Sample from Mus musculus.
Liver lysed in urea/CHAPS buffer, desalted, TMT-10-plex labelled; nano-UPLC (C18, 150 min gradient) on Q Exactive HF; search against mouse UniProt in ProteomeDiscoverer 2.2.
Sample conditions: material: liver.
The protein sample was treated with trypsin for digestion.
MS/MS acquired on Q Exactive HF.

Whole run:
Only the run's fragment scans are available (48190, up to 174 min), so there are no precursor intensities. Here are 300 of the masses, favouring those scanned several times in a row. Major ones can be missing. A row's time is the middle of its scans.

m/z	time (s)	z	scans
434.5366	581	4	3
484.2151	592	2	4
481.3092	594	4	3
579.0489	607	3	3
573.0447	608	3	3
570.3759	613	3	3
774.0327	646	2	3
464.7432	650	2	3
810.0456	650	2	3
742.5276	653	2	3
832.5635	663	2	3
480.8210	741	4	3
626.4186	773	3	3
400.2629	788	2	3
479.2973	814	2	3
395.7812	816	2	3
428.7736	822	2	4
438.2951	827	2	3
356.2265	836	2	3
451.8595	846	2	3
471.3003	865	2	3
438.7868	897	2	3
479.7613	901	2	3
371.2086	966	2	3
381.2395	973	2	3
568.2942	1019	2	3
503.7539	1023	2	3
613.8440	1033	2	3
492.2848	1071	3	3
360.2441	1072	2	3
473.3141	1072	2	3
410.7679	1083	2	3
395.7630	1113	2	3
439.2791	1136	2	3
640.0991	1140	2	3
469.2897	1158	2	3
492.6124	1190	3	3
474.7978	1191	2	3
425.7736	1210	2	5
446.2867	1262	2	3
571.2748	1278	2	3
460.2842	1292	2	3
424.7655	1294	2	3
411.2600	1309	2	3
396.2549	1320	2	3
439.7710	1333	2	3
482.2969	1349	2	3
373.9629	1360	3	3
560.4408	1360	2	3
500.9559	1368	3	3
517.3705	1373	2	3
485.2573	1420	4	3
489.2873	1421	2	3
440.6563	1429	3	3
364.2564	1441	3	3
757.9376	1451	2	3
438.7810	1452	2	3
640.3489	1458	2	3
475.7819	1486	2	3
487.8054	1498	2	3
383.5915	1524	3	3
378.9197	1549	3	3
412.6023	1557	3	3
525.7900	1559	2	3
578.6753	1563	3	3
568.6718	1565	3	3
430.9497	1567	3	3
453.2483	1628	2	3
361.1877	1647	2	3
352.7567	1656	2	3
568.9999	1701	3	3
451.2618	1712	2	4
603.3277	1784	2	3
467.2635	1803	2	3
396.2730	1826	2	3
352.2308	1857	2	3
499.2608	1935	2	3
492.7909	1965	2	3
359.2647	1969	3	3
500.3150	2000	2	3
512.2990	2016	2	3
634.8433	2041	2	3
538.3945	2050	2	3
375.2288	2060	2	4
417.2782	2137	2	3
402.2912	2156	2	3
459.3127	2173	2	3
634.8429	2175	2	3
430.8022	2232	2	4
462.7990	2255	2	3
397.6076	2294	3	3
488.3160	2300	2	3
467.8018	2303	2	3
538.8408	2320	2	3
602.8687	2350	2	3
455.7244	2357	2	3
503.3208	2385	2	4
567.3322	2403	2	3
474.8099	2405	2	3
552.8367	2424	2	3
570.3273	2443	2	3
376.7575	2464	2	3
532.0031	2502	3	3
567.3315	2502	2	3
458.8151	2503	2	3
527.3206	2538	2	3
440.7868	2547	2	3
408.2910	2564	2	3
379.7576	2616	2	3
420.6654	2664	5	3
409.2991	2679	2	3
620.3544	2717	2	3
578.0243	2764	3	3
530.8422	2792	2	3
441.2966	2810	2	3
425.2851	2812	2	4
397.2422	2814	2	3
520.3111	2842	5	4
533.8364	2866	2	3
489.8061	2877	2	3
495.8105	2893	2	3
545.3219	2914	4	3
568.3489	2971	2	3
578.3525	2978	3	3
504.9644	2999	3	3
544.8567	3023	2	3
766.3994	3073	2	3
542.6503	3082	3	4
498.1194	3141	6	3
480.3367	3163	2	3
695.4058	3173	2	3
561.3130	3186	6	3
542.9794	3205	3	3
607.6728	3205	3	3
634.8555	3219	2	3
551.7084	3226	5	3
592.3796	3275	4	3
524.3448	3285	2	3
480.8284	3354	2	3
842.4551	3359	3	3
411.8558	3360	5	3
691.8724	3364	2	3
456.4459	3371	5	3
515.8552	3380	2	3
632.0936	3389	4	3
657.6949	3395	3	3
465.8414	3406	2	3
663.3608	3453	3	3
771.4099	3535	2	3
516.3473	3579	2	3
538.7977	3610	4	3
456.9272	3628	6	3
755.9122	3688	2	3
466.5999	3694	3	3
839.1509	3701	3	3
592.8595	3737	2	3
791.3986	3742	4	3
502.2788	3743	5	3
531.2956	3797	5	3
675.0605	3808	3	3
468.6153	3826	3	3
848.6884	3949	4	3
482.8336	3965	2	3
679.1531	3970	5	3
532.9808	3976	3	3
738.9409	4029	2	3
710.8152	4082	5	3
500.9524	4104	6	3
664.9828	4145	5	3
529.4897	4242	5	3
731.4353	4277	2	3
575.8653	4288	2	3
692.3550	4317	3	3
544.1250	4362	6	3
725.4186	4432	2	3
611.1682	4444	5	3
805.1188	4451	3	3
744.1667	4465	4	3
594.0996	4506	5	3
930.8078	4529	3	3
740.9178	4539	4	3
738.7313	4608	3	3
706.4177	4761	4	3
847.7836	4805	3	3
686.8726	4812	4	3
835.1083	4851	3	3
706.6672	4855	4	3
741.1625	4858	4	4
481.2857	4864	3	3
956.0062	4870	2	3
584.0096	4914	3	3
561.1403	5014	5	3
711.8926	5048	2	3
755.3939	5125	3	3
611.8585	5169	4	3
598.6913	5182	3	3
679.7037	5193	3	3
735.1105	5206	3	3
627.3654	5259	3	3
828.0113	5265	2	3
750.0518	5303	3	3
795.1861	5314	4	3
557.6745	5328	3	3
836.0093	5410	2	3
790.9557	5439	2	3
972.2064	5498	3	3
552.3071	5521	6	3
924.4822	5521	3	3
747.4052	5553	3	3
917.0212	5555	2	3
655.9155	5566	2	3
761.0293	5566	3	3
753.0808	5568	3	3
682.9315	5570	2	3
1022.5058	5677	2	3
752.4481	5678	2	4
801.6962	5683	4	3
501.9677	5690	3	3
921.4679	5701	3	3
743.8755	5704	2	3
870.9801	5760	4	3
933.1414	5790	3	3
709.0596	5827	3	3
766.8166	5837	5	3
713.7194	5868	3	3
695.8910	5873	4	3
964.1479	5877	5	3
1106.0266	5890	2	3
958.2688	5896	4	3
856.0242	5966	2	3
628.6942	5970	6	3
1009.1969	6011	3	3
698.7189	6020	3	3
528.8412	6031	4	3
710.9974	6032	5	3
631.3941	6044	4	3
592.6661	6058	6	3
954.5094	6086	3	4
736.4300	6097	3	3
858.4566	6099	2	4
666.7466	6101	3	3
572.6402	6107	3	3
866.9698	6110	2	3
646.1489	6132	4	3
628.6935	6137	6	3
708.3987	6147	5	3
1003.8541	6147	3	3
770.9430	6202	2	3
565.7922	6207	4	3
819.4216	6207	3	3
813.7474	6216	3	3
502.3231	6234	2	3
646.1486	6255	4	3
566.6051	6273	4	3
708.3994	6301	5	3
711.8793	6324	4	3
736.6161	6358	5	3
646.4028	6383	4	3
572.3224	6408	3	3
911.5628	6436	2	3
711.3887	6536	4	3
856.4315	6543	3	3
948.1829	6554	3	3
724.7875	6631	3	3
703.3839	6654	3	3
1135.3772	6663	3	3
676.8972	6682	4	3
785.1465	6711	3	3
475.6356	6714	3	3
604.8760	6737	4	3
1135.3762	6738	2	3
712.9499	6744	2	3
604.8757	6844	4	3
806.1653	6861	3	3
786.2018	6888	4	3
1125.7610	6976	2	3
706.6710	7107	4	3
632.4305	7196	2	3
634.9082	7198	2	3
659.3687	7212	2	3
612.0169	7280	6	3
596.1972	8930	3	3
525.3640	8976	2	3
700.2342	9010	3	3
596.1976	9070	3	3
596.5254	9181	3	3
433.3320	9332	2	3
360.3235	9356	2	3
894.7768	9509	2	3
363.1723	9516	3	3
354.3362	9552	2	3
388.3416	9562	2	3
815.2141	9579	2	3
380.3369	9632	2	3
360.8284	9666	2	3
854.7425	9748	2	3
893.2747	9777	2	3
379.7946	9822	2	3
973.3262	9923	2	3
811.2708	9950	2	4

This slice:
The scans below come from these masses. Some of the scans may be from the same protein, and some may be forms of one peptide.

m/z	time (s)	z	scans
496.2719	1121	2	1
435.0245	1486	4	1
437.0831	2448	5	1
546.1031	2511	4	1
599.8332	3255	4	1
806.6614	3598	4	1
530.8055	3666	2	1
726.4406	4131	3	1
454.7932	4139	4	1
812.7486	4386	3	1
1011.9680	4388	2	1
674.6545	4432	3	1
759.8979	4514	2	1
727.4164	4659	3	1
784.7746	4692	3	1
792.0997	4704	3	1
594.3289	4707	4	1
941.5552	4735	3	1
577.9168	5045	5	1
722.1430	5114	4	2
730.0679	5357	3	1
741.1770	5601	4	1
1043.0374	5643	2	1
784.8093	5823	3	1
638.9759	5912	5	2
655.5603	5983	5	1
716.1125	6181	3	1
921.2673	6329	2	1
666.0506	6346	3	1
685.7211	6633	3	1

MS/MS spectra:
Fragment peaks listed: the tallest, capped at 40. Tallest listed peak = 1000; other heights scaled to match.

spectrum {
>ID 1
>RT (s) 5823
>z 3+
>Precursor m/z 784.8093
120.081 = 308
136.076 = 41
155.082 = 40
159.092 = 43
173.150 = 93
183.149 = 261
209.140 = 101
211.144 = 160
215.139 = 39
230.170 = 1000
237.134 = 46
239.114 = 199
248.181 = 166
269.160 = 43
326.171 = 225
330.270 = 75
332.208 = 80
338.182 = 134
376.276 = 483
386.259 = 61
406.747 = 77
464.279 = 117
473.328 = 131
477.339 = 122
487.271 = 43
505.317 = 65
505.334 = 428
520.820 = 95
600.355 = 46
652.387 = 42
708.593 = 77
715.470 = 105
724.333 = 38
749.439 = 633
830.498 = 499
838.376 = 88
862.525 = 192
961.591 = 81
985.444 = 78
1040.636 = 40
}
Explained peaks: 376.276 = y1+ | 505.317 = y2+ | 652.387 = y3+ | 749.439 = y4+ | 862.525 = y5+ | 961.591 = y6+ | 600.355 = y8++ | 505.334 = b2+ | 715.470 = b4+ | 830.498 = b5+ | 464.279 = b6++ | 1040.636 = b7+ | 520.820 = b7++ | 406.747 = b5-H2O++ | 330.270 = a1+ | 477.339 = a2+ | 183.149 = internal PL-CO | 209.140 = internal HV-CO | 211.144 = internal PL | 215.139 = internal IT | 237.134 = internal HV | 239.114 = internal TH | 326.171 = internal PLD | 338.182 = internal THV | 120.081 = Imm-F | 230.170 = intact tag
Proposed sequence: K(+229.16)FPLDPLITHVLPFEK(+229.16), probability 0.95

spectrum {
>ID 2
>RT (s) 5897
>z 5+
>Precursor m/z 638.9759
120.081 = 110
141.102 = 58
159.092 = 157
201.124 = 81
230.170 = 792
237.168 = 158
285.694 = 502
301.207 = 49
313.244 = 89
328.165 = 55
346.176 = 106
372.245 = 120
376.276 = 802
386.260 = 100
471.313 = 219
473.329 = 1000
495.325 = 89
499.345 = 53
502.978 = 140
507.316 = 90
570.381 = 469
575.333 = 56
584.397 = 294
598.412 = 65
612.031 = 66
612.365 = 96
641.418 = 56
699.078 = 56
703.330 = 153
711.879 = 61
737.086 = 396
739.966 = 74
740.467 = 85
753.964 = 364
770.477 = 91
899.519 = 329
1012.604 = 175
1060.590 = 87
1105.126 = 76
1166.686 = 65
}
Explained peaks: 376.276 = y1+ | 473.329 = y2+ | 237.168 = y2++ | 570.381 = y3+ | 285.694 = y3++ | 641.418 = y4+ | 301.207 = b1+ | 372.245 = b2+ | 471.313 = b3+ | 584.397 = b4+ | 770.477 = b5+ | 899.519 = b6+ | 1012.604 = b7+ | 575.333 = b8++ | 753.964 = b9++ | 502.978 = b9+++ | 1105.126 = b15++ | 737.086 = b15+++ | 328.165 = internal PFT-H2O | 346.176 = internal PFT | 495.325 = internal HK(+229.16) | 703.330 = internal PFTIED | 120.081 = Imm-F | 159.092 = Imm-W | 230.170 = intact tag
Proposed sequence: (+229.16)-AAVLWELHK(+229.16)PFTIEDIEVAPPK(+229.16), probability 0.99

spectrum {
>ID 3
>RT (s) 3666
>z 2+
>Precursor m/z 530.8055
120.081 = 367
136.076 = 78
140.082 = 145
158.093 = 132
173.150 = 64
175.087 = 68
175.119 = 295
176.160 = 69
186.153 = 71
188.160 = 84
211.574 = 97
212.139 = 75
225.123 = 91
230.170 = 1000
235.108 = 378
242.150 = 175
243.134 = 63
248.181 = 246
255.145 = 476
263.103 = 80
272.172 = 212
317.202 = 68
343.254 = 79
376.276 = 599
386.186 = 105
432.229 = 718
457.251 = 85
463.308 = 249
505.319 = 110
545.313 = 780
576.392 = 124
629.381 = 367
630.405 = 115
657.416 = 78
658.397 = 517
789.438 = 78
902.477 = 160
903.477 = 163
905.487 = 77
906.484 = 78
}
Explained peaks: 175.119 = y1+ | 272.172 = y2+ | 629.381 = y5+ | 317.202 = b1+ | 432.229 = b2+ | 545.313 = b3+ | 658.397 = b4+ | 789.438 = b5+ | 158.093 = y1-NH3+ | 255.145 = y2-NH3+ | 386.186 = y3-NH3+ | 630.405 = a4+ | 230.170 = intact tag
Proposed sequence: (+229.16)-SDLLMPR, probability 0.99

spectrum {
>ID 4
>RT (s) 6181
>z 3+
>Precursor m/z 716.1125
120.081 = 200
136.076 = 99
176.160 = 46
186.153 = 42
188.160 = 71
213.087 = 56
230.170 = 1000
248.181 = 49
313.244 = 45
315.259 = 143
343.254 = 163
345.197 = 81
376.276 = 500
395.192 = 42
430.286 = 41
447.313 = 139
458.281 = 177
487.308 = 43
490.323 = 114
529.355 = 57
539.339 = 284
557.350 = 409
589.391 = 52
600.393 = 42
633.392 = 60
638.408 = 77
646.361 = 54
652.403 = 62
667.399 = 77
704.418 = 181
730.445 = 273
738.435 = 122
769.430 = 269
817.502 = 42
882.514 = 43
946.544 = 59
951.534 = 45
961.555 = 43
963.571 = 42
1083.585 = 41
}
Explained peaks: 376.276 = y1+ | 447.313 = y2+ | 633.392 = y3+ | 730.445 = y4+ | 343.254 = b1+ | 490.323 = b2+ | 589.391 = b3+ | 704.418 = b4+ | 817.502 = b5+ | 946.544 = b6+ | 652.403 = b7++ | 430.286 = y2-NH3+ | 315.259 = a1+ | 600.393 = internal IEK(+229.16) | 120.081 = Imm-F | 230.170 = intact tag
Proposed sequence: (+229.16)-IFVDIEK(+229.16)LPWAK(+229.16), probability 0.99

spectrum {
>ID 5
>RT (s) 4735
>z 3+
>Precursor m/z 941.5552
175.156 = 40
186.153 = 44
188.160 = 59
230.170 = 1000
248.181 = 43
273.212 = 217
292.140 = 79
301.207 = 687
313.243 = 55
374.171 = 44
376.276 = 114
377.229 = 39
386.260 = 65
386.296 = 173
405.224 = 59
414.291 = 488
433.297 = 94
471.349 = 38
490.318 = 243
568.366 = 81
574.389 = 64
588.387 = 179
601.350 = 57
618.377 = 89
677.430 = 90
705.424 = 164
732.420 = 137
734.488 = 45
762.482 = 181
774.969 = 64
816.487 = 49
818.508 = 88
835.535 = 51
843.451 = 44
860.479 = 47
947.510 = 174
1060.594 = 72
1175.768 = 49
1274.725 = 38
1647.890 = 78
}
Explained peaks: 376.276 = y1+ | 433.297 = y2+ | 490.318 = y3+ | 618.377 = y4+ | 732.420 = y5+ | 860.479 = y6+ | 947.510 = y7+ | 1060.594 = y8+ | 1274.725 = y10+ | 1647.890 = y13+ | 301.207 = b1+ | 414.291 = b2+ | 568.366 = b4+ | 705.424 = b5+ | 818.508 = b6+ | 1175.768 = b7+ | 588.387 = b7++ | 774.969 = b10++ | 601.350 = y4-NH3+ | 843.451 = y6-NH3+ | 816.487 = b11-H2O++ | 273.212 = a1+ | 386.296 = a2+ | 677.430 = a5+ | 292.140 = internal PGH | 374.171 = internal PFE | 405.224 = internal LPGH | 471.349 = internal LK(+229.16) | 762.482 = internal PGHLK(+229.16) | 230.170 = intact tag
Proposed sequence: (+229.16)-ALPGHLK(+229.16)PFETLLSQNQGGK(+229.16), probability 0.99

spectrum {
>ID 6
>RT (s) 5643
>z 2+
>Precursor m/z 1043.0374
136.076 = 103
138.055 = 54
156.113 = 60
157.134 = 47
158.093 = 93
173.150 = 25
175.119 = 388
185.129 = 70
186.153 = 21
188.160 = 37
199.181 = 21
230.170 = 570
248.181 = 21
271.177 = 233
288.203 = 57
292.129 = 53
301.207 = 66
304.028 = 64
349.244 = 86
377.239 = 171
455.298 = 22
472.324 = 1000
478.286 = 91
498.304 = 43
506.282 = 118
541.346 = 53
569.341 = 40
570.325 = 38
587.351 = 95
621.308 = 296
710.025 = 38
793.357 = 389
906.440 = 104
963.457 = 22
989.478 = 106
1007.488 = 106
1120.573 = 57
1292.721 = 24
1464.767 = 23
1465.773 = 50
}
Explained peaks: 175.119 = y1+ | 288.203 = y2+ | 472.324 = y4+ | 587.351 = y5+ | 1292.721 = y11+ | 1464.767 = y13+ | 377.239 = b1+ | 506.282 = b2+ | 621.308 = b3+ | 793.357 = b5+ | 906.440 = b6+ | 1007.488 = b7+ | 1120.573 = b8+ | 158.093 = y1-NH3+ | 271.177 = y2-NH3+ | 455.298 = y4-NH3+ | 570.325 = y5-NH3+ | 989.478 = b7-H2O+ | 349.244 = a1+ | 478.286 = a2+ | 157.134 = internal AI-CO | 185.129 = internal AI | 292.129 = internal YQ | 136.076 = Imm-Y | 230.170 = intact tag
Proposed sequence: (+229.16)-FEDGDLTLYQSN(+0.98)AILR, probability 0.99

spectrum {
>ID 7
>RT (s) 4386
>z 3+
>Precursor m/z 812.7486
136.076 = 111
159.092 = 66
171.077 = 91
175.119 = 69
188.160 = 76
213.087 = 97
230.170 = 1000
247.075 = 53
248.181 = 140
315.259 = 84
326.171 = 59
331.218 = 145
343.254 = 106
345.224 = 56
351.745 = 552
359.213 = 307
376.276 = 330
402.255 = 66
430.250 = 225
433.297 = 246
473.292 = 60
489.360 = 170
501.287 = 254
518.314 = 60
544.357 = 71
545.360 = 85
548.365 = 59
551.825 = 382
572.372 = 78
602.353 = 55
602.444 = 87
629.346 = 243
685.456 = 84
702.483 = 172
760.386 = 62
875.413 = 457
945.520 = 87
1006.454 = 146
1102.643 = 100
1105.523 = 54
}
Explained peaks: 376.276 = y1+ | 433.297 = y2+ | 702.483 = y4+ | 351.745 = y4++ | 1102.643 = y8+ | 551.825 = y8++ | 359.213 = b1+ | 430.250 = b2+ | 501.287 = b3+ | 629.346 = b4+ | 760.386 = b5+ | 875.413 = b6+ | 1006.454 = b7+ | 1105.523 = b8+ | 572.372 = y3-NH3+ | 685.456 = y4-NH3+ | 331.218 = a1+ | 402.255 = a2+ | 473.292 = a3+ | 247.075 = internal MD | 230.170 = intact tag
Proposed sequence: (+229.16)-EAAQMDMVNDGVEDLRGK(+229.16), probability 0.99

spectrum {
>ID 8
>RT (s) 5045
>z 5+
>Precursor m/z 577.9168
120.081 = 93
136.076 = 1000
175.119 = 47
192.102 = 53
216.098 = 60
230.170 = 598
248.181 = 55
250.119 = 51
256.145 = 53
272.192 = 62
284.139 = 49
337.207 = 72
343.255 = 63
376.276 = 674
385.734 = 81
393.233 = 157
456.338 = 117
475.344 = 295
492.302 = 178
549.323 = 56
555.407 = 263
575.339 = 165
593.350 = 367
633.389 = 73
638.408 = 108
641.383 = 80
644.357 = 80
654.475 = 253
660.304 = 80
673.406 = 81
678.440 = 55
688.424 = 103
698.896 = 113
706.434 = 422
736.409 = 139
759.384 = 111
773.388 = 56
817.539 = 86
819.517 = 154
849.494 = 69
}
Explained peaks: 376.276 = y1+ | 475.344 = y2+ | 638.408 = y3+ | 641.383 = y7++ | 698.896 = y8++ | 393.233 = b1+ | 492.302 = b2+ | 593.350 = b3+ | 706.434 = b4+ | 819.517 = b5+ | 736.409 = y4-NH3+ | 575.339 = b3-H2O+ | 688.424 = b4-H2O+ | 678.440 = a4+ | 216.098 = internal TN | 644.357 = internal N(+0.98)GK(+229.16)N | 136.076 = Imm-Y | 230.170 = intact tag
Proposed sequence: (+229.16)-YVTLIYTNYEN(+0.98)GK(+229.16)NDYVK(+229.16), probability 0.85

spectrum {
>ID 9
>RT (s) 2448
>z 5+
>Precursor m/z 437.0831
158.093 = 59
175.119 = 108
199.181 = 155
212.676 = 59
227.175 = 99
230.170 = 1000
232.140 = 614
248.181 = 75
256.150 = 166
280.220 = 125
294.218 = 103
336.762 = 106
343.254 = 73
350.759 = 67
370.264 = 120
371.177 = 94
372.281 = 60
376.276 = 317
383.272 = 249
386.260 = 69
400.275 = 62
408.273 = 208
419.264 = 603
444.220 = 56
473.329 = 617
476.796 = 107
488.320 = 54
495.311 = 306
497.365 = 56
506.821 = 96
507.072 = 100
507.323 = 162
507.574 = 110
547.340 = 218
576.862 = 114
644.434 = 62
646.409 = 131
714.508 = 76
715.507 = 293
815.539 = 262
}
Explained peaks: 175.119 = y1+ | 232.140 = y2+ | 444.220 = y4+ | 419.264 = y7+++ | 294.218 = b1++ | 350.759 = b2++ | 158.093 = y1-NH3+ | 230.170 = intact tag
Proposed sequence: (+229.16)-K(+229.16)LPEK(+229.16)PK(+229.16)PN(+0.98)GR, probability 0.99

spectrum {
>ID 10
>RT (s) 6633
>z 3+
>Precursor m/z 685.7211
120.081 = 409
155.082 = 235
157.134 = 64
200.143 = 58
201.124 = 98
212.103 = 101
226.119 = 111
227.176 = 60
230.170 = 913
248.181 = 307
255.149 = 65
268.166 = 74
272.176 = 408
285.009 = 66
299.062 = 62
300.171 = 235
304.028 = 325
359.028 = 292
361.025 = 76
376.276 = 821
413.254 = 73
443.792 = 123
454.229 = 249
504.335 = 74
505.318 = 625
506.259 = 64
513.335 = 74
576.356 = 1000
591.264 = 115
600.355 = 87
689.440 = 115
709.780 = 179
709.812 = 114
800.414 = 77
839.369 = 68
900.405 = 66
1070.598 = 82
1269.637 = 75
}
Explained peaks: 376.276 = y1+ | 505.318 = y2+ | 576.356 = y3+ | 689.440 = y4+ | 300.171 = b2+ | 413.254 = b3+ | 800.414 = b6+ | 272.176 = a2+ | 155.082 = internal PG | 212.103 = internal NP | 227.176 = internal LL | 268.166 = internal PGL | 454.229 = internal PGLAD | 230.170 = intact tag
Proposed sequence: WLLLC(+57.02)NPGLADLIAEK(+229.16), probability 0.90

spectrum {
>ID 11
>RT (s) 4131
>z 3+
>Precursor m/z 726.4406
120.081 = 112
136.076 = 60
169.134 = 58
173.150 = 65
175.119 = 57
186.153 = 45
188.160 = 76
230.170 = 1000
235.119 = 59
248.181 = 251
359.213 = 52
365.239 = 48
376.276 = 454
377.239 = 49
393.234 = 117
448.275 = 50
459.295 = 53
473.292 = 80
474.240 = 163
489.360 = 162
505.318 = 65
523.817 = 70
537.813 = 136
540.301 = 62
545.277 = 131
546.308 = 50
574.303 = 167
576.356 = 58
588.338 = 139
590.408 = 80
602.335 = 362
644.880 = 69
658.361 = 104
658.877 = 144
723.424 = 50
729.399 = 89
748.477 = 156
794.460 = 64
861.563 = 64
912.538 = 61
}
Explained peaks: 376.276 = y1+ | 489.360 = y2+ | 590.408 = y3+ | 748.477 = y5+ | 861.563 = y6+ | 473.292 = b4++ | 537.813 = b5++ | 602.335 = b6++ | 658.877 = b7++ | 794.460 = b10++ | 230.170 = intact tag
Proposed sequence: (+229.16)-QK(+229.16)TEEELLGTTLK(+229.16), probability 0.99
Likely also present: (+229.16)-EDAIAFAEK(+229.16), charge 2, m/z 726.41; its peaks: 474.240 = b2+ | 505.318 = y2+ | 545.277 = b3+ | 576.356 = y3+ | 658.361 = b4+ | 723.424 = y4+ | 729.399 = b5+

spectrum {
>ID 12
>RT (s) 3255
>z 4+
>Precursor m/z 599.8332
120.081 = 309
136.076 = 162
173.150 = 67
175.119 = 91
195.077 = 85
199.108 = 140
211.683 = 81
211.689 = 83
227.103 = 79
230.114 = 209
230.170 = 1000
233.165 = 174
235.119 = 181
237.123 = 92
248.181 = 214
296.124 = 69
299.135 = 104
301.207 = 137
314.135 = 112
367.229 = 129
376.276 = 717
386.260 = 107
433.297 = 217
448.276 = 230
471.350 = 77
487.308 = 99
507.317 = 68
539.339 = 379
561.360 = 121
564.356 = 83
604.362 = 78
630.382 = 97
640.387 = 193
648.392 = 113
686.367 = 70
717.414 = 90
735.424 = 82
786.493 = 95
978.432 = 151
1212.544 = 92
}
Explained peaks: 376.276 = y1+ | 433.297 = y2+ | 604.362 = y4+ | 301.207 = b1+ | 448.276 = b2+ | 561.360 = b3+ | 648.392 = b4+ | 735.424 = b5+ | 630.382 = b4-H2O+ | 717.414 = b5-H2O+ | 296.124 = internal SPE-H2O | 314.135 = internal SPE | 120.081 = Imm-F | 230.170 = intact tag
Proposed sequence: (+229.16)-AFLSSPEHVNRPIN(+0.98)GNGK(+229.16), probability 0.60 / (+229.16)-AFLSSPEHVN(+0.98)RPINGNGK(+229.16), probability 0.15
The doubt is over which residue is modified.

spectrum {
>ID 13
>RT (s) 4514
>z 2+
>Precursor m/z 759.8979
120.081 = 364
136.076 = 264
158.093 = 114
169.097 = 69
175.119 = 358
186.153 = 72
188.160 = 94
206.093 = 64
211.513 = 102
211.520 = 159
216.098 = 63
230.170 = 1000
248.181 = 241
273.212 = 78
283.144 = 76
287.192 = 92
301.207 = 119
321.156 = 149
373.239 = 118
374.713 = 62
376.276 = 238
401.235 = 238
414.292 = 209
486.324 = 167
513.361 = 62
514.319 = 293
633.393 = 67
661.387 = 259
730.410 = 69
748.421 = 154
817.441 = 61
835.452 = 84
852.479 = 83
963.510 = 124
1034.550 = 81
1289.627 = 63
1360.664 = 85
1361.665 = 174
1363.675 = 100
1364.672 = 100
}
Explained peaks: 175.119 = y1+ | 287.192 = b1+ | 401.235 = b2+ | 514.319 = b3+ | 661.387 = b4+ | 748.421 = b5+ | 835.452 = b6+ | 963.510 = b7+ | 1034.550 = b8+ | 158.093 = y1-NH3+ | 321.156 = y2-NH3+ | 730.410 = b5-H2O+ | 817.441 = b6-H2O+ | 373.239 = a2+ | 486.324 = a3+ | 633.393 = a4+ | 216.098 = internal SQ | 120.081 = Imm-F | 136.076 = Imm-Y | 230.170 = intact tag
Proposed sequence: (+229.16)-GNLFSSQAFYR, probability 0.99

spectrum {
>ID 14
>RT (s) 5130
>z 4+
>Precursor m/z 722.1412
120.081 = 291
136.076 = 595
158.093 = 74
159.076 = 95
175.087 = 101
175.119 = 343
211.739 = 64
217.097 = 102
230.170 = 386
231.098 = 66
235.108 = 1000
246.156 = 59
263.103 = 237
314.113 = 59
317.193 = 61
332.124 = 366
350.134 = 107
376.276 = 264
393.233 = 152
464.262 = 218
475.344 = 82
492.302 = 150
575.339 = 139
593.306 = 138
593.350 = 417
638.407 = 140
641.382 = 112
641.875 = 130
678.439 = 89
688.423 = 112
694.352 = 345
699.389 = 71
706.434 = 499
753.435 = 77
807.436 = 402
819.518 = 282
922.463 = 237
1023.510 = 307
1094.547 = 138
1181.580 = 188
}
The same neutral mass as scan 8, in a different charge state. Shared peaks include scan 8's b2+, b3+, b4+, b5+, y1+, y2+, y3+ and y7++.
Explained peaks: 376.276 = y1+ | 475.344 = y2+ | 638.407 = y3+ | 753.435 = y4+ | 641.382 = y7++ | 393.233 = b1+ | 492.302 = b2+ | 593.350 = b3+ | 706.434 = b4+ | 819.518 = b5+ | 575.339 = b3-H2O+ | 688.423 = b4-H2O+ | 678.439 = a4+ | 136.076 = Imm-Y | 230.170 = intact tag
Proposed sequence: (+229.16)-YVTLIYTNYEN(+0.98)GK(+229.16)NDYVK(+229.16), probability 0.65 / (+229.16)-YVTLIYTNYENGK(+229.16)N(+0.98)DYVK(+229.16), probability 0.15 / (+229.16)-YVTLIYTN(+0.98)YENGK(+229.16)NDYVK(+229.16), probability 0.15
The doubt is over which residue is modified.

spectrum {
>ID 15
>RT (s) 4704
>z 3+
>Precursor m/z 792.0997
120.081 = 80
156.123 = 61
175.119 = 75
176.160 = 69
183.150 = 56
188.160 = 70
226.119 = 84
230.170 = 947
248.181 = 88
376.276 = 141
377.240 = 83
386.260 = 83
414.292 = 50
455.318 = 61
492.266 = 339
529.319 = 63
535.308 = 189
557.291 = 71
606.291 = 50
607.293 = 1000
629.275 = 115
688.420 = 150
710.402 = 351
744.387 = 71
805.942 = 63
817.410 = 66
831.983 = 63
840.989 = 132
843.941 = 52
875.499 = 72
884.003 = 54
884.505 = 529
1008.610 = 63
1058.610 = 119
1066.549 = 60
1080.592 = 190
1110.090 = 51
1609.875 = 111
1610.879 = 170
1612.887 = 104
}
Explained peaks: 688.420 = y4+ | 884.505 = y11++ | 377.240 = b1+ | 492.266 = b2+ | 607.293 = b3+ | 843.941 = b10++ | 875.499 = y11-H2O++ | 120.081 = Imm-F | 230.170 = intact tag
Proposed sequence: (+229.16)-FDDPK(+229.16)FEVIDK(+229.16)PQS with a sodium ion in place of a proton (+21.982 Da); the site is not settled, probability 0.40

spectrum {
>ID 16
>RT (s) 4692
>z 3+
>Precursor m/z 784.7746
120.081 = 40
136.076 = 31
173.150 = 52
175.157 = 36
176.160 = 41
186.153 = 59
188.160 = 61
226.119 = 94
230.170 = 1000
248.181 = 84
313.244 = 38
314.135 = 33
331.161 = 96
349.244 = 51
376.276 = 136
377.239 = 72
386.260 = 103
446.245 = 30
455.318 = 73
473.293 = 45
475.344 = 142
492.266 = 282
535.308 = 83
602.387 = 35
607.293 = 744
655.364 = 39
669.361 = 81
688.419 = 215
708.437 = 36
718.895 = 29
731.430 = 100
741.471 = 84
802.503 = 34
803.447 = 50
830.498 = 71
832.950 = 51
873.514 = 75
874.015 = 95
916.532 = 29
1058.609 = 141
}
Explained peaks: 331.161 = y3+ | 688.419 = y4+ | 803.447 = y5+ | 916.532 = y6+ | 873.514 = y11++ | 377.239 = b1+ | 492.266 = b2+ | 607.293 = b3+ | 669.361 = b7++ | 718.895 = b8++ | 832.950 = b10++ | 314.135 = y3-NH3+ | 349.244 = a1+ | 226.119 = internal PQ | 455.318 = internal PK(+229.16) | 473.293 = internal DK(+229.16) | 602.387 = internal PK(+229.16)F | 731.430 = internal PK(+229.16)FE | 830.498 = internal PK(+229.16)FEV | 120.081 = Imm-F | 230.170 = intact tag | 874.015 = y11++ iso1
Proposed sequence: (+229.16)-FDDPK(+229.16)FEVIDK(+229.16)PQS, probability 0.99

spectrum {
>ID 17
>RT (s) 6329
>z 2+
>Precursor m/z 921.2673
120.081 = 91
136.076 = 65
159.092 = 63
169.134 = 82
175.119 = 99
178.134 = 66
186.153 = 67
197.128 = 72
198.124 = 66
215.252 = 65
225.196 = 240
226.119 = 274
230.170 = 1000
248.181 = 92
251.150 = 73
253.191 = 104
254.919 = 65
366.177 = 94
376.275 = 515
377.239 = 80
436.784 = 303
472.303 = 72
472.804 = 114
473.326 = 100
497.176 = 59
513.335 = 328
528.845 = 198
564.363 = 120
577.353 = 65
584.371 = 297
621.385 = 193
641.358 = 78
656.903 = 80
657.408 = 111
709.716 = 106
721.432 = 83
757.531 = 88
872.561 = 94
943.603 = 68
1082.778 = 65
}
Explained peaks: nothing assigned
Proposed sequence: none found

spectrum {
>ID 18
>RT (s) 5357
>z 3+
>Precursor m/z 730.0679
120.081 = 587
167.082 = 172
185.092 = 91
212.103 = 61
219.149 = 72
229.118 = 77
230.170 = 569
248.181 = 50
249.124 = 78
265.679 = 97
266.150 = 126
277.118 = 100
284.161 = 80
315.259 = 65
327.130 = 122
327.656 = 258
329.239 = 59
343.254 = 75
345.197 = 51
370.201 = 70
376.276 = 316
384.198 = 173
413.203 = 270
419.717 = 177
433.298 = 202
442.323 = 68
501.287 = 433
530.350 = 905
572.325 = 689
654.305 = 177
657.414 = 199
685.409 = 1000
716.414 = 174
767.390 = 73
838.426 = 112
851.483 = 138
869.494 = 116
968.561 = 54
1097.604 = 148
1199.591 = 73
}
Explained peaks: 376.276 = y1+ | 433.298 = y2+ | 530.350 = y3+ | 265.679 = y3++ | 716.414 = y5+ | 329.239 = b1+ | 501.287 = b3+ | 572.325 = b4+ | 685.409 = b5+ | 869.494 = b7+ | 968.561 = b8+ | 1097.604 = b9+ | 851.483 = b7-H2O+ | 657.414 = a5+ | 167.082 = internal PS-H2O | 185.092 = internal PS | 229.118 = internal VE | 249.124 = internal FE-CO | 266.150 = internal PSV-H2O | 277.118 = internal FE | 284.161 = internal PSV | 413.203 = internal PSVE | 120.081 = Imm-F | 230.170 = intact tag
Proposed sequence: (+229.16)-VGDAIPSVEVFEGEPGK(+229.16), probability 0.99

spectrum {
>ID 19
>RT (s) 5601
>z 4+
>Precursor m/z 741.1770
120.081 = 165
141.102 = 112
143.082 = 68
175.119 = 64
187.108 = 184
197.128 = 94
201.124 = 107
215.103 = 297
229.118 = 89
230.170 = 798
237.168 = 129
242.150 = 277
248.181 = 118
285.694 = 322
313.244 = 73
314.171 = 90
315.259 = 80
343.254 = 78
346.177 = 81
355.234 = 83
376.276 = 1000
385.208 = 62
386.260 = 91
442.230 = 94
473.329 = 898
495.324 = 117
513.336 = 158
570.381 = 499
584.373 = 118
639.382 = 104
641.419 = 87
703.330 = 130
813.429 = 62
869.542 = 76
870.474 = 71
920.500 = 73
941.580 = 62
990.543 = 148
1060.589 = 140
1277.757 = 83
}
Compared with scan 2, the neutral mass is about 229.16 Da lighter. The peaks in common include that scan's y1+, y2+, y2++, y3+, y3++ and y4+. Shifted by that mass, divided by the ion's charge: that scan's b2+ to 143.082, b3+ to 242.150, b4+ to 355.234, b9++ to 639.382, b15++ to 990.543.
Explained peaks: 376.276 = y1+ | 473.329 = y2+ | 237.168 = y2++ | 570.381 = y3+ | 285.694 = y3++ | 641.419 = y4+ | 143.082 = b2+ | 242.150 = b3+ | 355.234 = b4+ | 920.500 = b8+ | 1277.757 = b9+ | 639.382 = b9++ | 990.543 = b15++ | 201.124 = internal DI-CO | 229.118 = internal DI | 346.177 = internal PFT | 495.324 = internal HK(+229.16) | 703.330 = internal PFTIED | 120.081 = Imm-F | 230.170 = intact tag
Proposed sequence: AAVLWELHK(+229.16)PFTIEDIEVAPPK(+229.16), probability 0.99

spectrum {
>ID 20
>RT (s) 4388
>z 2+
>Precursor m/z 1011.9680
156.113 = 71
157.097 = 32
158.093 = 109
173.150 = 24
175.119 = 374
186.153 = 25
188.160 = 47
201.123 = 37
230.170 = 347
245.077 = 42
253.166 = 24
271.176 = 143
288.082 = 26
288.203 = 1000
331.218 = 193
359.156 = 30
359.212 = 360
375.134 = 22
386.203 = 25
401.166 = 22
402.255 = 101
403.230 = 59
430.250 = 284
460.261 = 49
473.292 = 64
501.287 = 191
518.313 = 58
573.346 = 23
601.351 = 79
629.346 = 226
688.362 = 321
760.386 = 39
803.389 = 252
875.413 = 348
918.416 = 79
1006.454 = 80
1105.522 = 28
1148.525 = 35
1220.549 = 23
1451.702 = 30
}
Relative to scan 7, this peptide measures about 413.30 Da lighter. The peaks in common include that scan's b1+, b2+, b3+, b4+, b5+, b6+, b7+ and b8+.
Explained peaks: 175.119 = y1+ | 288.203 = y2+ | 403.230 = y3+ | 688.362 = y6+ | 803.389 = y7+ | 918.416 = y8+ | 1148.525 = y10+ | 359.212 = b1+ | 430.250 = b2+ | 501.287 = b3+ | 629.346 = b4+ | 760.386 = b5+ | 875.413 = b6+ | 1006.454 = b7+ | 1105.522 = b8+ | 1220.549 = b9+ | 158.093 = y1-NH3+ | 271.176 = y2-NH3+ | 386.203 = y3-NH3+ | 331.218 = a1+ | 402.255 = a2+ | 473.292 = a3+ | 601.351 = a4+ | 157.097 = internal GV | 245.077 = internal ED | 288.082 = internal N(+0.98)DG | 375.134 = internal QMD | 401.166 = internal DGVE | 230.170 = intact tag
Proposed sequence: (+229.16)-EAAQMDMVN(+0.98)DGVEDLR, probability 0.99

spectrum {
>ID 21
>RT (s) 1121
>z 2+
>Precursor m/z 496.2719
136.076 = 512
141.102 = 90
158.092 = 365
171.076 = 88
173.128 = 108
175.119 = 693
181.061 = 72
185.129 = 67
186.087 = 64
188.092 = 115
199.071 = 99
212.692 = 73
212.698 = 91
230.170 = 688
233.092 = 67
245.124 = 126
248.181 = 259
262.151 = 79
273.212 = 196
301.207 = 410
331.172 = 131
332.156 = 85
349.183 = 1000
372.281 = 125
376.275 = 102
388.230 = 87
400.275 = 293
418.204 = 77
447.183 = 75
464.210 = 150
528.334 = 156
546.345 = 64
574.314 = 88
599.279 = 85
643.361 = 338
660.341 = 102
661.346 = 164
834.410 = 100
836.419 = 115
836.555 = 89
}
Explained peaks: 175.119 = y1+ | 262.151 = y2+ | 349.183 = y3+ | 464.210 = y4+ | 301.207 = b1+ | 400.275 = b2+ | 528.334 = b3+ | 643.361 = b4+ | 158.092 = y1-NH3+ | 245.124 = y2-NH3+ | 331.172 = y3-H2O+ | 332.156 = y3-NH3+ | 447.183 = y4-NH3+ | 273.212 = a1+ | 372.281 = a2+ | 230.170 = intact tag
Proposed sequence: (+229.16)-AVQN(+0.98)SSR, probability 0.99

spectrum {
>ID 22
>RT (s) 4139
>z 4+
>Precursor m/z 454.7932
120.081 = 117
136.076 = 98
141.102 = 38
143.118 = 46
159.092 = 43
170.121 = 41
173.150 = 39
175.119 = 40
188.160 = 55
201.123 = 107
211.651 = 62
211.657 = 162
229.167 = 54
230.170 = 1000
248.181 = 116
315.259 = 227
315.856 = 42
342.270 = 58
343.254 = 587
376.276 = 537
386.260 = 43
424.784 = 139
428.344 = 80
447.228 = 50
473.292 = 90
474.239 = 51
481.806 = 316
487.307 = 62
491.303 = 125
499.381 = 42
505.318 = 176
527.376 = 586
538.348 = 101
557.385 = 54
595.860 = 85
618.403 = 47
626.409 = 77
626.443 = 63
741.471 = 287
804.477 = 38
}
Explained peaks: 376.276 = y1+ | 491.303 = y2+ | 424.784 = y3++ | 481.806 = y4++ | 538.348 = y5++ | 595.860 = y6++ | 343.254 = b1+ | 527.376 = b3+ | 626.443 = b4+ | 741.471 = b5+ | 473.292 = y2-H2O+ | 315.259 = a1+ | 428.344 = a2+ | 499.381 = a3+ | 230.170 = intact tag
Proposed sequence: (+229.16)-IIAVDINK(+229.16)DK(+229.16), probability 0.95

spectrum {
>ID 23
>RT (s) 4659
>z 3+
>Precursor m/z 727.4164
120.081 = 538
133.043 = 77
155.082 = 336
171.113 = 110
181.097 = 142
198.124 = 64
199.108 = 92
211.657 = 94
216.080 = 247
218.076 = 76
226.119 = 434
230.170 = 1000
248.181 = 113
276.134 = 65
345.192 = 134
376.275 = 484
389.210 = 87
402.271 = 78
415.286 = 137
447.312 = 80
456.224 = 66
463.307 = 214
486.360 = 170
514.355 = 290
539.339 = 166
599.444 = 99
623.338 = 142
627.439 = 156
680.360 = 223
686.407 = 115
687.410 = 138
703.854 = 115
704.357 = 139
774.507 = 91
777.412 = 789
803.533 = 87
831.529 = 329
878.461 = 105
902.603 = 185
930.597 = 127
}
Explained peaks: 376.275 = y1+ | 463.307 = y2+ | 623.338 = y3+ | 680.360 = y4+ | 777.412 = y5+ | 389.210 = y5++ | 878.461 = y6+ | 415.286 = b2+ | 514.355 = b3+ | 627.439 = b4+ | 774.507 = b5+ | 831.529 = b6+ | 930.597 = b7+ | 486.360 = a3+ | 599.444 = a4+ | 803.533 = a6+ | 902.603 = a7+ | 155.082 = internal PG | 171.113 = internal TP-CO | 181.097 = internal TP-H2O | 199.108 = internal TP | 226.119 = internal PGA | 276.134 = internal GAF | 120.081 = Imm-F | 133.043 = Imm-C(cam) | 230.170 = intact tag
Proposed sequence: K(+229.16)GVLFGVPGAFTPGC(+57.02)SK(+229.16), probability 0.95

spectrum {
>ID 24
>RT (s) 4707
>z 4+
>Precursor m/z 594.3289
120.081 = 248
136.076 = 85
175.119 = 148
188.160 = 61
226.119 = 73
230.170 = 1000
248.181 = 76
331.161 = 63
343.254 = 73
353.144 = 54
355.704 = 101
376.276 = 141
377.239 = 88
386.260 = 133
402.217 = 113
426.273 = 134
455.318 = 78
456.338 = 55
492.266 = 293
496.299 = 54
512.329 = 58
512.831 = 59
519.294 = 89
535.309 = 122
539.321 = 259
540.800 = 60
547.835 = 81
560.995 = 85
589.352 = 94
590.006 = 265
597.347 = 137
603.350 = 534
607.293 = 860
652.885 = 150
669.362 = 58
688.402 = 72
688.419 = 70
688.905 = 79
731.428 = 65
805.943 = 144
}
Explained peaks: 331.161 = y3+ | 688.419 = y4+ | 519.294 = y7++ | 590.006 = y11+++ | 377.239 = b1+ | 492.266 = b2+ | 607.293 = b3+ | 669.362 = b7++ | 731.428 = internal PK(+229.16)FE | 120.081 = Imm-F | 230.170 = intact tag
Proposed sequence: (+229.16)-FDDPK(+229.16)FEVIDK(+229.16)PQS with a sodium ion in place of a proton (+21.982 Da) (unlocalised), probability 0.40

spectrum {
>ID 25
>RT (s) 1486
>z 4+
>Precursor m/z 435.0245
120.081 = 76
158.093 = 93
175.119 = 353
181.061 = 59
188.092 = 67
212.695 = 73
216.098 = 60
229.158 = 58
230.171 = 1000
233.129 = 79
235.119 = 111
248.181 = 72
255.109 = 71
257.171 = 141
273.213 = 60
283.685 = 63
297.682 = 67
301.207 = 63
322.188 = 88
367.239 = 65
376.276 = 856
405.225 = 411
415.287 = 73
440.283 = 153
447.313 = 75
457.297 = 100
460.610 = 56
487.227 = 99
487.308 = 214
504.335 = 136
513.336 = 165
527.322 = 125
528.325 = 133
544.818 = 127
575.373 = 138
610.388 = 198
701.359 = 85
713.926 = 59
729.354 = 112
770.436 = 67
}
Explained peaks: 376.276 = y1+ | 513.336 = y2+ | 257.171 = y2++ | 610.388 = y3+ | 301.207 = b1+ | 229.158 = b2++ | 770.436 = b5+ | 440.283 = b2-NH3+ | 273.213 = a1+ | 230.171 = intact tag
Proposed sequence: (+229.16)-ARPESK(+229.16)PHK(+229.16), probability 0.99

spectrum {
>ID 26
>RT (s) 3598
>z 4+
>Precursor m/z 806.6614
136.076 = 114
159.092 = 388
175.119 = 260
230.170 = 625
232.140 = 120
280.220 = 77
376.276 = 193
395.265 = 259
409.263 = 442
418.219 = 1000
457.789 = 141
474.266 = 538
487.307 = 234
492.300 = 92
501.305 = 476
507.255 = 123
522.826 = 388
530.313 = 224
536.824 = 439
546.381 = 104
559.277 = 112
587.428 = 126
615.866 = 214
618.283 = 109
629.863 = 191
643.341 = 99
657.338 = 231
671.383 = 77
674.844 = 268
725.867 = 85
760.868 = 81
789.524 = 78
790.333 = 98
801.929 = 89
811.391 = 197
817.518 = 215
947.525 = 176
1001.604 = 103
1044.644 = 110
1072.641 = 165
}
Explained peaks: 175.119 = y1+ | 232.140 = y2+ | 418.219 = y3+ | 947.525 = y6+ | 474.266 = y6++ | 674.844 = y10++ | 760.868 = y12++ | 811.391 = y13++ | 587.428 = b1+ | 817.518 = b3+ | 409.263 = b3++ | 457.789 = b4++ | 1001.604 = b5+ | 501.305 = b5++ | 1072.641 = b6+ | 536.824 = b6++ | 629.863 = b7++ | 801.929 = b10++ | 492.300 = b5-H2O++ | 671.383 = b8-H2O++ | 789.524 = a3+ | 1044.644 = a6+ | 530.313 = internal N(+0.98)GK(+229.16) | 159.092 = Imm-W | 230.170 = intact tag
Proposed sequence: (+229.16)-K(+229.16)TEPSAWTQDTGDTNAN(+0.98)GK(+229.16)DWGR, probability 0.98

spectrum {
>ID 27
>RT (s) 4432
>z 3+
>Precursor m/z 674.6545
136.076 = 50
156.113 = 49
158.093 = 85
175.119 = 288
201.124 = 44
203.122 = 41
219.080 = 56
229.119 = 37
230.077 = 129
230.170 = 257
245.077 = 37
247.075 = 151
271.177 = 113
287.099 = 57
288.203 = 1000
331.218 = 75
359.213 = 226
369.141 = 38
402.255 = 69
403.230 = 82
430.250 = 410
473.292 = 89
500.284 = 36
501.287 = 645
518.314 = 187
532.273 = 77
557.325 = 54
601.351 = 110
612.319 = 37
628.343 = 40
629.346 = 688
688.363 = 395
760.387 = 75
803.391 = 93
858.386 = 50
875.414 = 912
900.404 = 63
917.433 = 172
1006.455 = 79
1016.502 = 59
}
Against scan 20, the neutral mass is about 0.98 Da lighter. The peaks in common include scan 20's b5+, b6+, b7+, y1+, y2+, y3+, y6+ and y7+. Shifted by that mass: scan 20's y8+ to 917.433.
Explained peaks: 175.119 = y1+ | 288.203 = y2+ | 403.230 = y3+ | 532.273 = y4+ | 688.363 = y6+ | 803.391 = y7+ | 917.433 = y8+ | 1016.502 = y9+ | 359.213 = b1+ | 430.250 = b2+ | 501.287 = b3+ | 629.346 = b4+ | 760.387 = b5+ | 875.414 = b6+ | 1006.455 = b7+ | 158.093 = y1-NH3+ | 271.177 = y2-NH3+ | 900.404 = y8-NH3+ | 612.319 = b4-NH3+ | 858.386 = b6-NH3+ | 331.218 = a1+ | 402.255 = a2+ | 473.292 = a3+ | 601.351 = a4+ | 201.124 = internal VE-CO | 219.080 = internal MD-CO | 229.119 = internal VE | 230.077 = internal ND | 245.077 = internal ED | 247.075 = internal MD | 287.099 = internal NDG | 230.170 = intact tag
Proposed sequence: (+229.16)-EAAQMDMVNDGVEDLR, probability 0.99

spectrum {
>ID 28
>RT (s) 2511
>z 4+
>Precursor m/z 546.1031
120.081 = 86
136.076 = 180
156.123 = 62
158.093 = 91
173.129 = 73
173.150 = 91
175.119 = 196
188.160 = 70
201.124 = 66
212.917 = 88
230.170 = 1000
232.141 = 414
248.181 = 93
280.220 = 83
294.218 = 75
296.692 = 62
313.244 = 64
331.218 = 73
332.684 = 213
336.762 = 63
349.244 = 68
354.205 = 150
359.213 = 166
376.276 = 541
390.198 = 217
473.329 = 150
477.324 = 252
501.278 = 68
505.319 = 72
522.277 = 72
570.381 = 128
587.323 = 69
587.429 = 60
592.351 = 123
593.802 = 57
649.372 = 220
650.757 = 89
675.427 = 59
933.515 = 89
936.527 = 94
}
Explained peaks: 175.119 = y1+ | 232.141 = y2+ | 587.429 = b1+ | 294.218 = b1++ | 650.757 = b9+++ | 158.093 = y1-NH3+ | 230.170 = intact tag
Proposed sequence: (+229.16)-K(+229.16)LPEK(+229.16)PK(+229.16)PN(+0.98)GR, probability 0.35

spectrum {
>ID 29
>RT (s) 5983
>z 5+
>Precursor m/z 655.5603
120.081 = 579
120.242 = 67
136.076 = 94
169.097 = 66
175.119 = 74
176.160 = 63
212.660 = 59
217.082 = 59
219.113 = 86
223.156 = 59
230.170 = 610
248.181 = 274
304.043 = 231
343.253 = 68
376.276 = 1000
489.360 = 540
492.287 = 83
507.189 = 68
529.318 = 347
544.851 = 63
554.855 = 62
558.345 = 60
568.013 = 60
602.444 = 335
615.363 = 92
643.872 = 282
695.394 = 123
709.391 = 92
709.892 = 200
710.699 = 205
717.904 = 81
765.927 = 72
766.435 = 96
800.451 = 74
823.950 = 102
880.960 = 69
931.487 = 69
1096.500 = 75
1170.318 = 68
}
Explained peaks: 376.276 = y1+ | 489.360 = y2+ | 602.444 = y3+ | 554.855 = y8++ | 343.253 = b1+ | 529.318 = b3+ | 615.363 = b7++ | 643.872 = b8++ | 709.391 = b9++ | 765.927 = b10++ | 880.960 = b12++ | 219.113 = internal FA | 120.081 = Imm-F | 230.170 = intact tag | 766.435 = b10++ iso1
Proposed sequence: (+229.16)-LADIDK(+229.16)DGMLDDEEFALANHLIK(+229.16), probability 0.99

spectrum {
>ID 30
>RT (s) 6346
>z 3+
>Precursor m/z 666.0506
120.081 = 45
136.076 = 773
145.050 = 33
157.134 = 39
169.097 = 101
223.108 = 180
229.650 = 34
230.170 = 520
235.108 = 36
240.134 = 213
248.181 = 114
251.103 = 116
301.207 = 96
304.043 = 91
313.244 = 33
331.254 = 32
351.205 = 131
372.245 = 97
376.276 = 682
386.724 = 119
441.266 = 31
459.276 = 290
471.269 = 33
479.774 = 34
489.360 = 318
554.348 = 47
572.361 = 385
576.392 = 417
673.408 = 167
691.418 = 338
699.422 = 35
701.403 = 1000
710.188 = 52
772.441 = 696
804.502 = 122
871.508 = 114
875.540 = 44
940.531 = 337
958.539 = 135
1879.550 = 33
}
Explained peaks: 376.276 = y1+ | 489.360 = y2+ | 576.392 = y3+ | 691.418 = y4+ | 804.502 = y5+ | 875.540 = y6+ | 301.207 = b1+ | 372.245 = b2+ | 459.276 = b3+ | 572.361 = b4+ | 701.403 = b5+ | 772.441 = b6+ | 871.508 = b7+ | 958.539 = b8+ | 673.408 = y4-H2O+ | 441.266 = b3-H2O+ | 554.348 = b4-H2O+ | 940.531 = b8-H2O+ | 223.108 = internal SY-CO | 235.108 = internal YA | 251.103 = internal SY | 136.076 = Imm-Y | 230.170 = intact tag
Proposed sequence: (+229.16)-AASLEAVSYAIDSLK(+229.16), probability 0.99

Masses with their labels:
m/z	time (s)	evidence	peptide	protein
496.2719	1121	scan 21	(+229.16)-AVQN(+0.98)SSR	Mtdh
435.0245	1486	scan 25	(+229.16)-ARPESK(+229.16)PHK(+229.16)	Coq8a
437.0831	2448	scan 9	(+229.16)-K(+229.16)LPEK(+229.16)PK(+229.16)PN(+0.98)GR	Mtdh
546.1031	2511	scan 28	(+229.16)-K(+229.16)LPEK(+229.16)PK(+229.16)PN(+0.98)GR (only a guess)	Mtdh, if the peptide is right
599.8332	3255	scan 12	(+229.16)-AFLSSPEHVNRPIN(+0.98)GNGK(+229.16) (uncertain)	Gstp1 (or a close relative), if the peptide is right
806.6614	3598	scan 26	(+229.16)-K(+229.16)TEPSAWTQDTGDTNAN(+0.98)GK(+229.16)DWGR	Mtdh
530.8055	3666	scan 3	(+229.16)-SDLLMPR	Adh1
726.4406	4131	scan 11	(+229.16)-QK(+229.16)TEEELLGTTLK(+229.16)	Ces1e
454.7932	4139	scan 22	(+229.16)-IIAVDINK(+229.16)DK(+229.16)	Adh1
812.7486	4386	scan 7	(+229.16)-EAAQMDMVNDGVEDLRGK(+229.16)	Gstp1
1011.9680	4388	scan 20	(+229.16)-EAAQMDMVN(+0.98)DGVEDLR	Gstp1
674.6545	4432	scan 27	(+229.16)-EAAQMDMVNDGVEDLR	Gstp1
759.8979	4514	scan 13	(+229.16)-GNLFSSQAFYR	Baat
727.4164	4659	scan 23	K(+229.16)GVLFGVPGAFTPGC(+57.02)SK(+229.16)	Prdx5
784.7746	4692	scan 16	(+229.16)-FDDPK(+229.16)FEVIDK(+229.16)PQS	Atp5pf
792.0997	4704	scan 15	(+229.16)-FDDPK(+229.16)FEVIDK(+229.16)PQS + a sodium ion in place of a proton (+21.982 Da) (site open) (only a guess)	Atp5pf, if the peptide is right
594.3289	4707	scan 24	(+229.16)-FDDPK(+229.16)FEVIDK(+229.16)PQS, carrying a sodium ion in place of a proton (+21.982 Da) at an undetermined site (only a guess)	Atp5pf, if the peptide is right
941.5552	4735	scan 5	(+229.16)-ALPGHLK(+229.16)PFETLLSQNQGGK(+229.16)	Gstp1 (or a close relative)
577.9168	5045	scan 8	(+229.16)-YVTLIYTNYEN(+0.98)GK(+229.16)NDYVK(+229.16)	Gstp1
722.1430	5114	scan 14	(+229.16)-YVTLIYTNYEN(+0.98)GK(+229.16)NDYVK(+229.16) (site uncertain)	Gstp1
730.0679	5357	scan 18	(+229.16)-VGDAIPSVEVFEGEPGK(+229.16)	Prdx5
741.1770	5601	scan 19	AAVLWELHK(+229.16)PFTIEDIEVAPPK(+229.16)	Adh1
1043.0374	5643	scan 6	(+229.16)-FEDGDLTLYQSN(+0.98)AILR	Gstp1 (or a close relative)
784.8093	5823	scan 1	K(+229.16)FPLDPLITHVLPFEK(+229.16)	Adh1
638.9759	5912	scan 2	(+229.16)-AAVLWELHK(+229.16)PFTIEDIEVAPPK(+229.16)	Adh1
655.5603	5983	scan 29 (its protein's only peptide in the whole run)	(+229.16)-LADIDK(+229.16)DGMLDDEEFALANHLIK(+229.16)	Ehd3 (rests on one peptide)
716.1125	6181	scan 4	(+229.16)-IFVDIEK(+229.16)LPWAK(+229.16)	Pygl
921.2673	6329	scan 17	unassigned	-
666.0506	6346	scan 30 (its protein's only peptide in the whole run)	(+229.16)-AASLEAVSYAIDSLK(+229.16)	Mocs2 (rests on one peptide)
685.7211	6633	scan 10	WLLLC(+57.02)NPGLADLIAEK(+229.16)	Pygl

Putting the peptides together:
- Scans 1, 2, 3, 19 and 22: 4 peptides of Alcohol dehydrogenase 1 (Adh1, P00329). These scans cover residues 12-33, 115-121, 220-229 and 340-355 of its 375 residues.
- Scans 4 and 10: 2 peptides of Glycogen phosphorylase, liver form (Pygl, Q9ET01). These scans cover residues 353-364 and 492-507 of its 850 residues.
- Scans 5, 6, 7, 8, 14, 20 and 27: 5 peptides of Glutathione S-transferase P 1 (Gstp1, P19157). These scans cover residues 56-71 and 86-141 of its 210 residues. 2 of the peptides could also come from a close relative. Scan 12 may belong here too.
- Scans 9, 21 and 26: 3 peptides of Protein LYRIC (Mtdh, Q80WJ7). These scans cover residues 120-130, 174-180 and 313-335 of its 579 residues. Scan 28 may belong here too.
- Scans 18 and 23: 2 peptides of Peroxiredoxin-5, mitochondrial (Prdx5, P99029). These scans cover residues 54-70 and 82-98 of its 210 residues.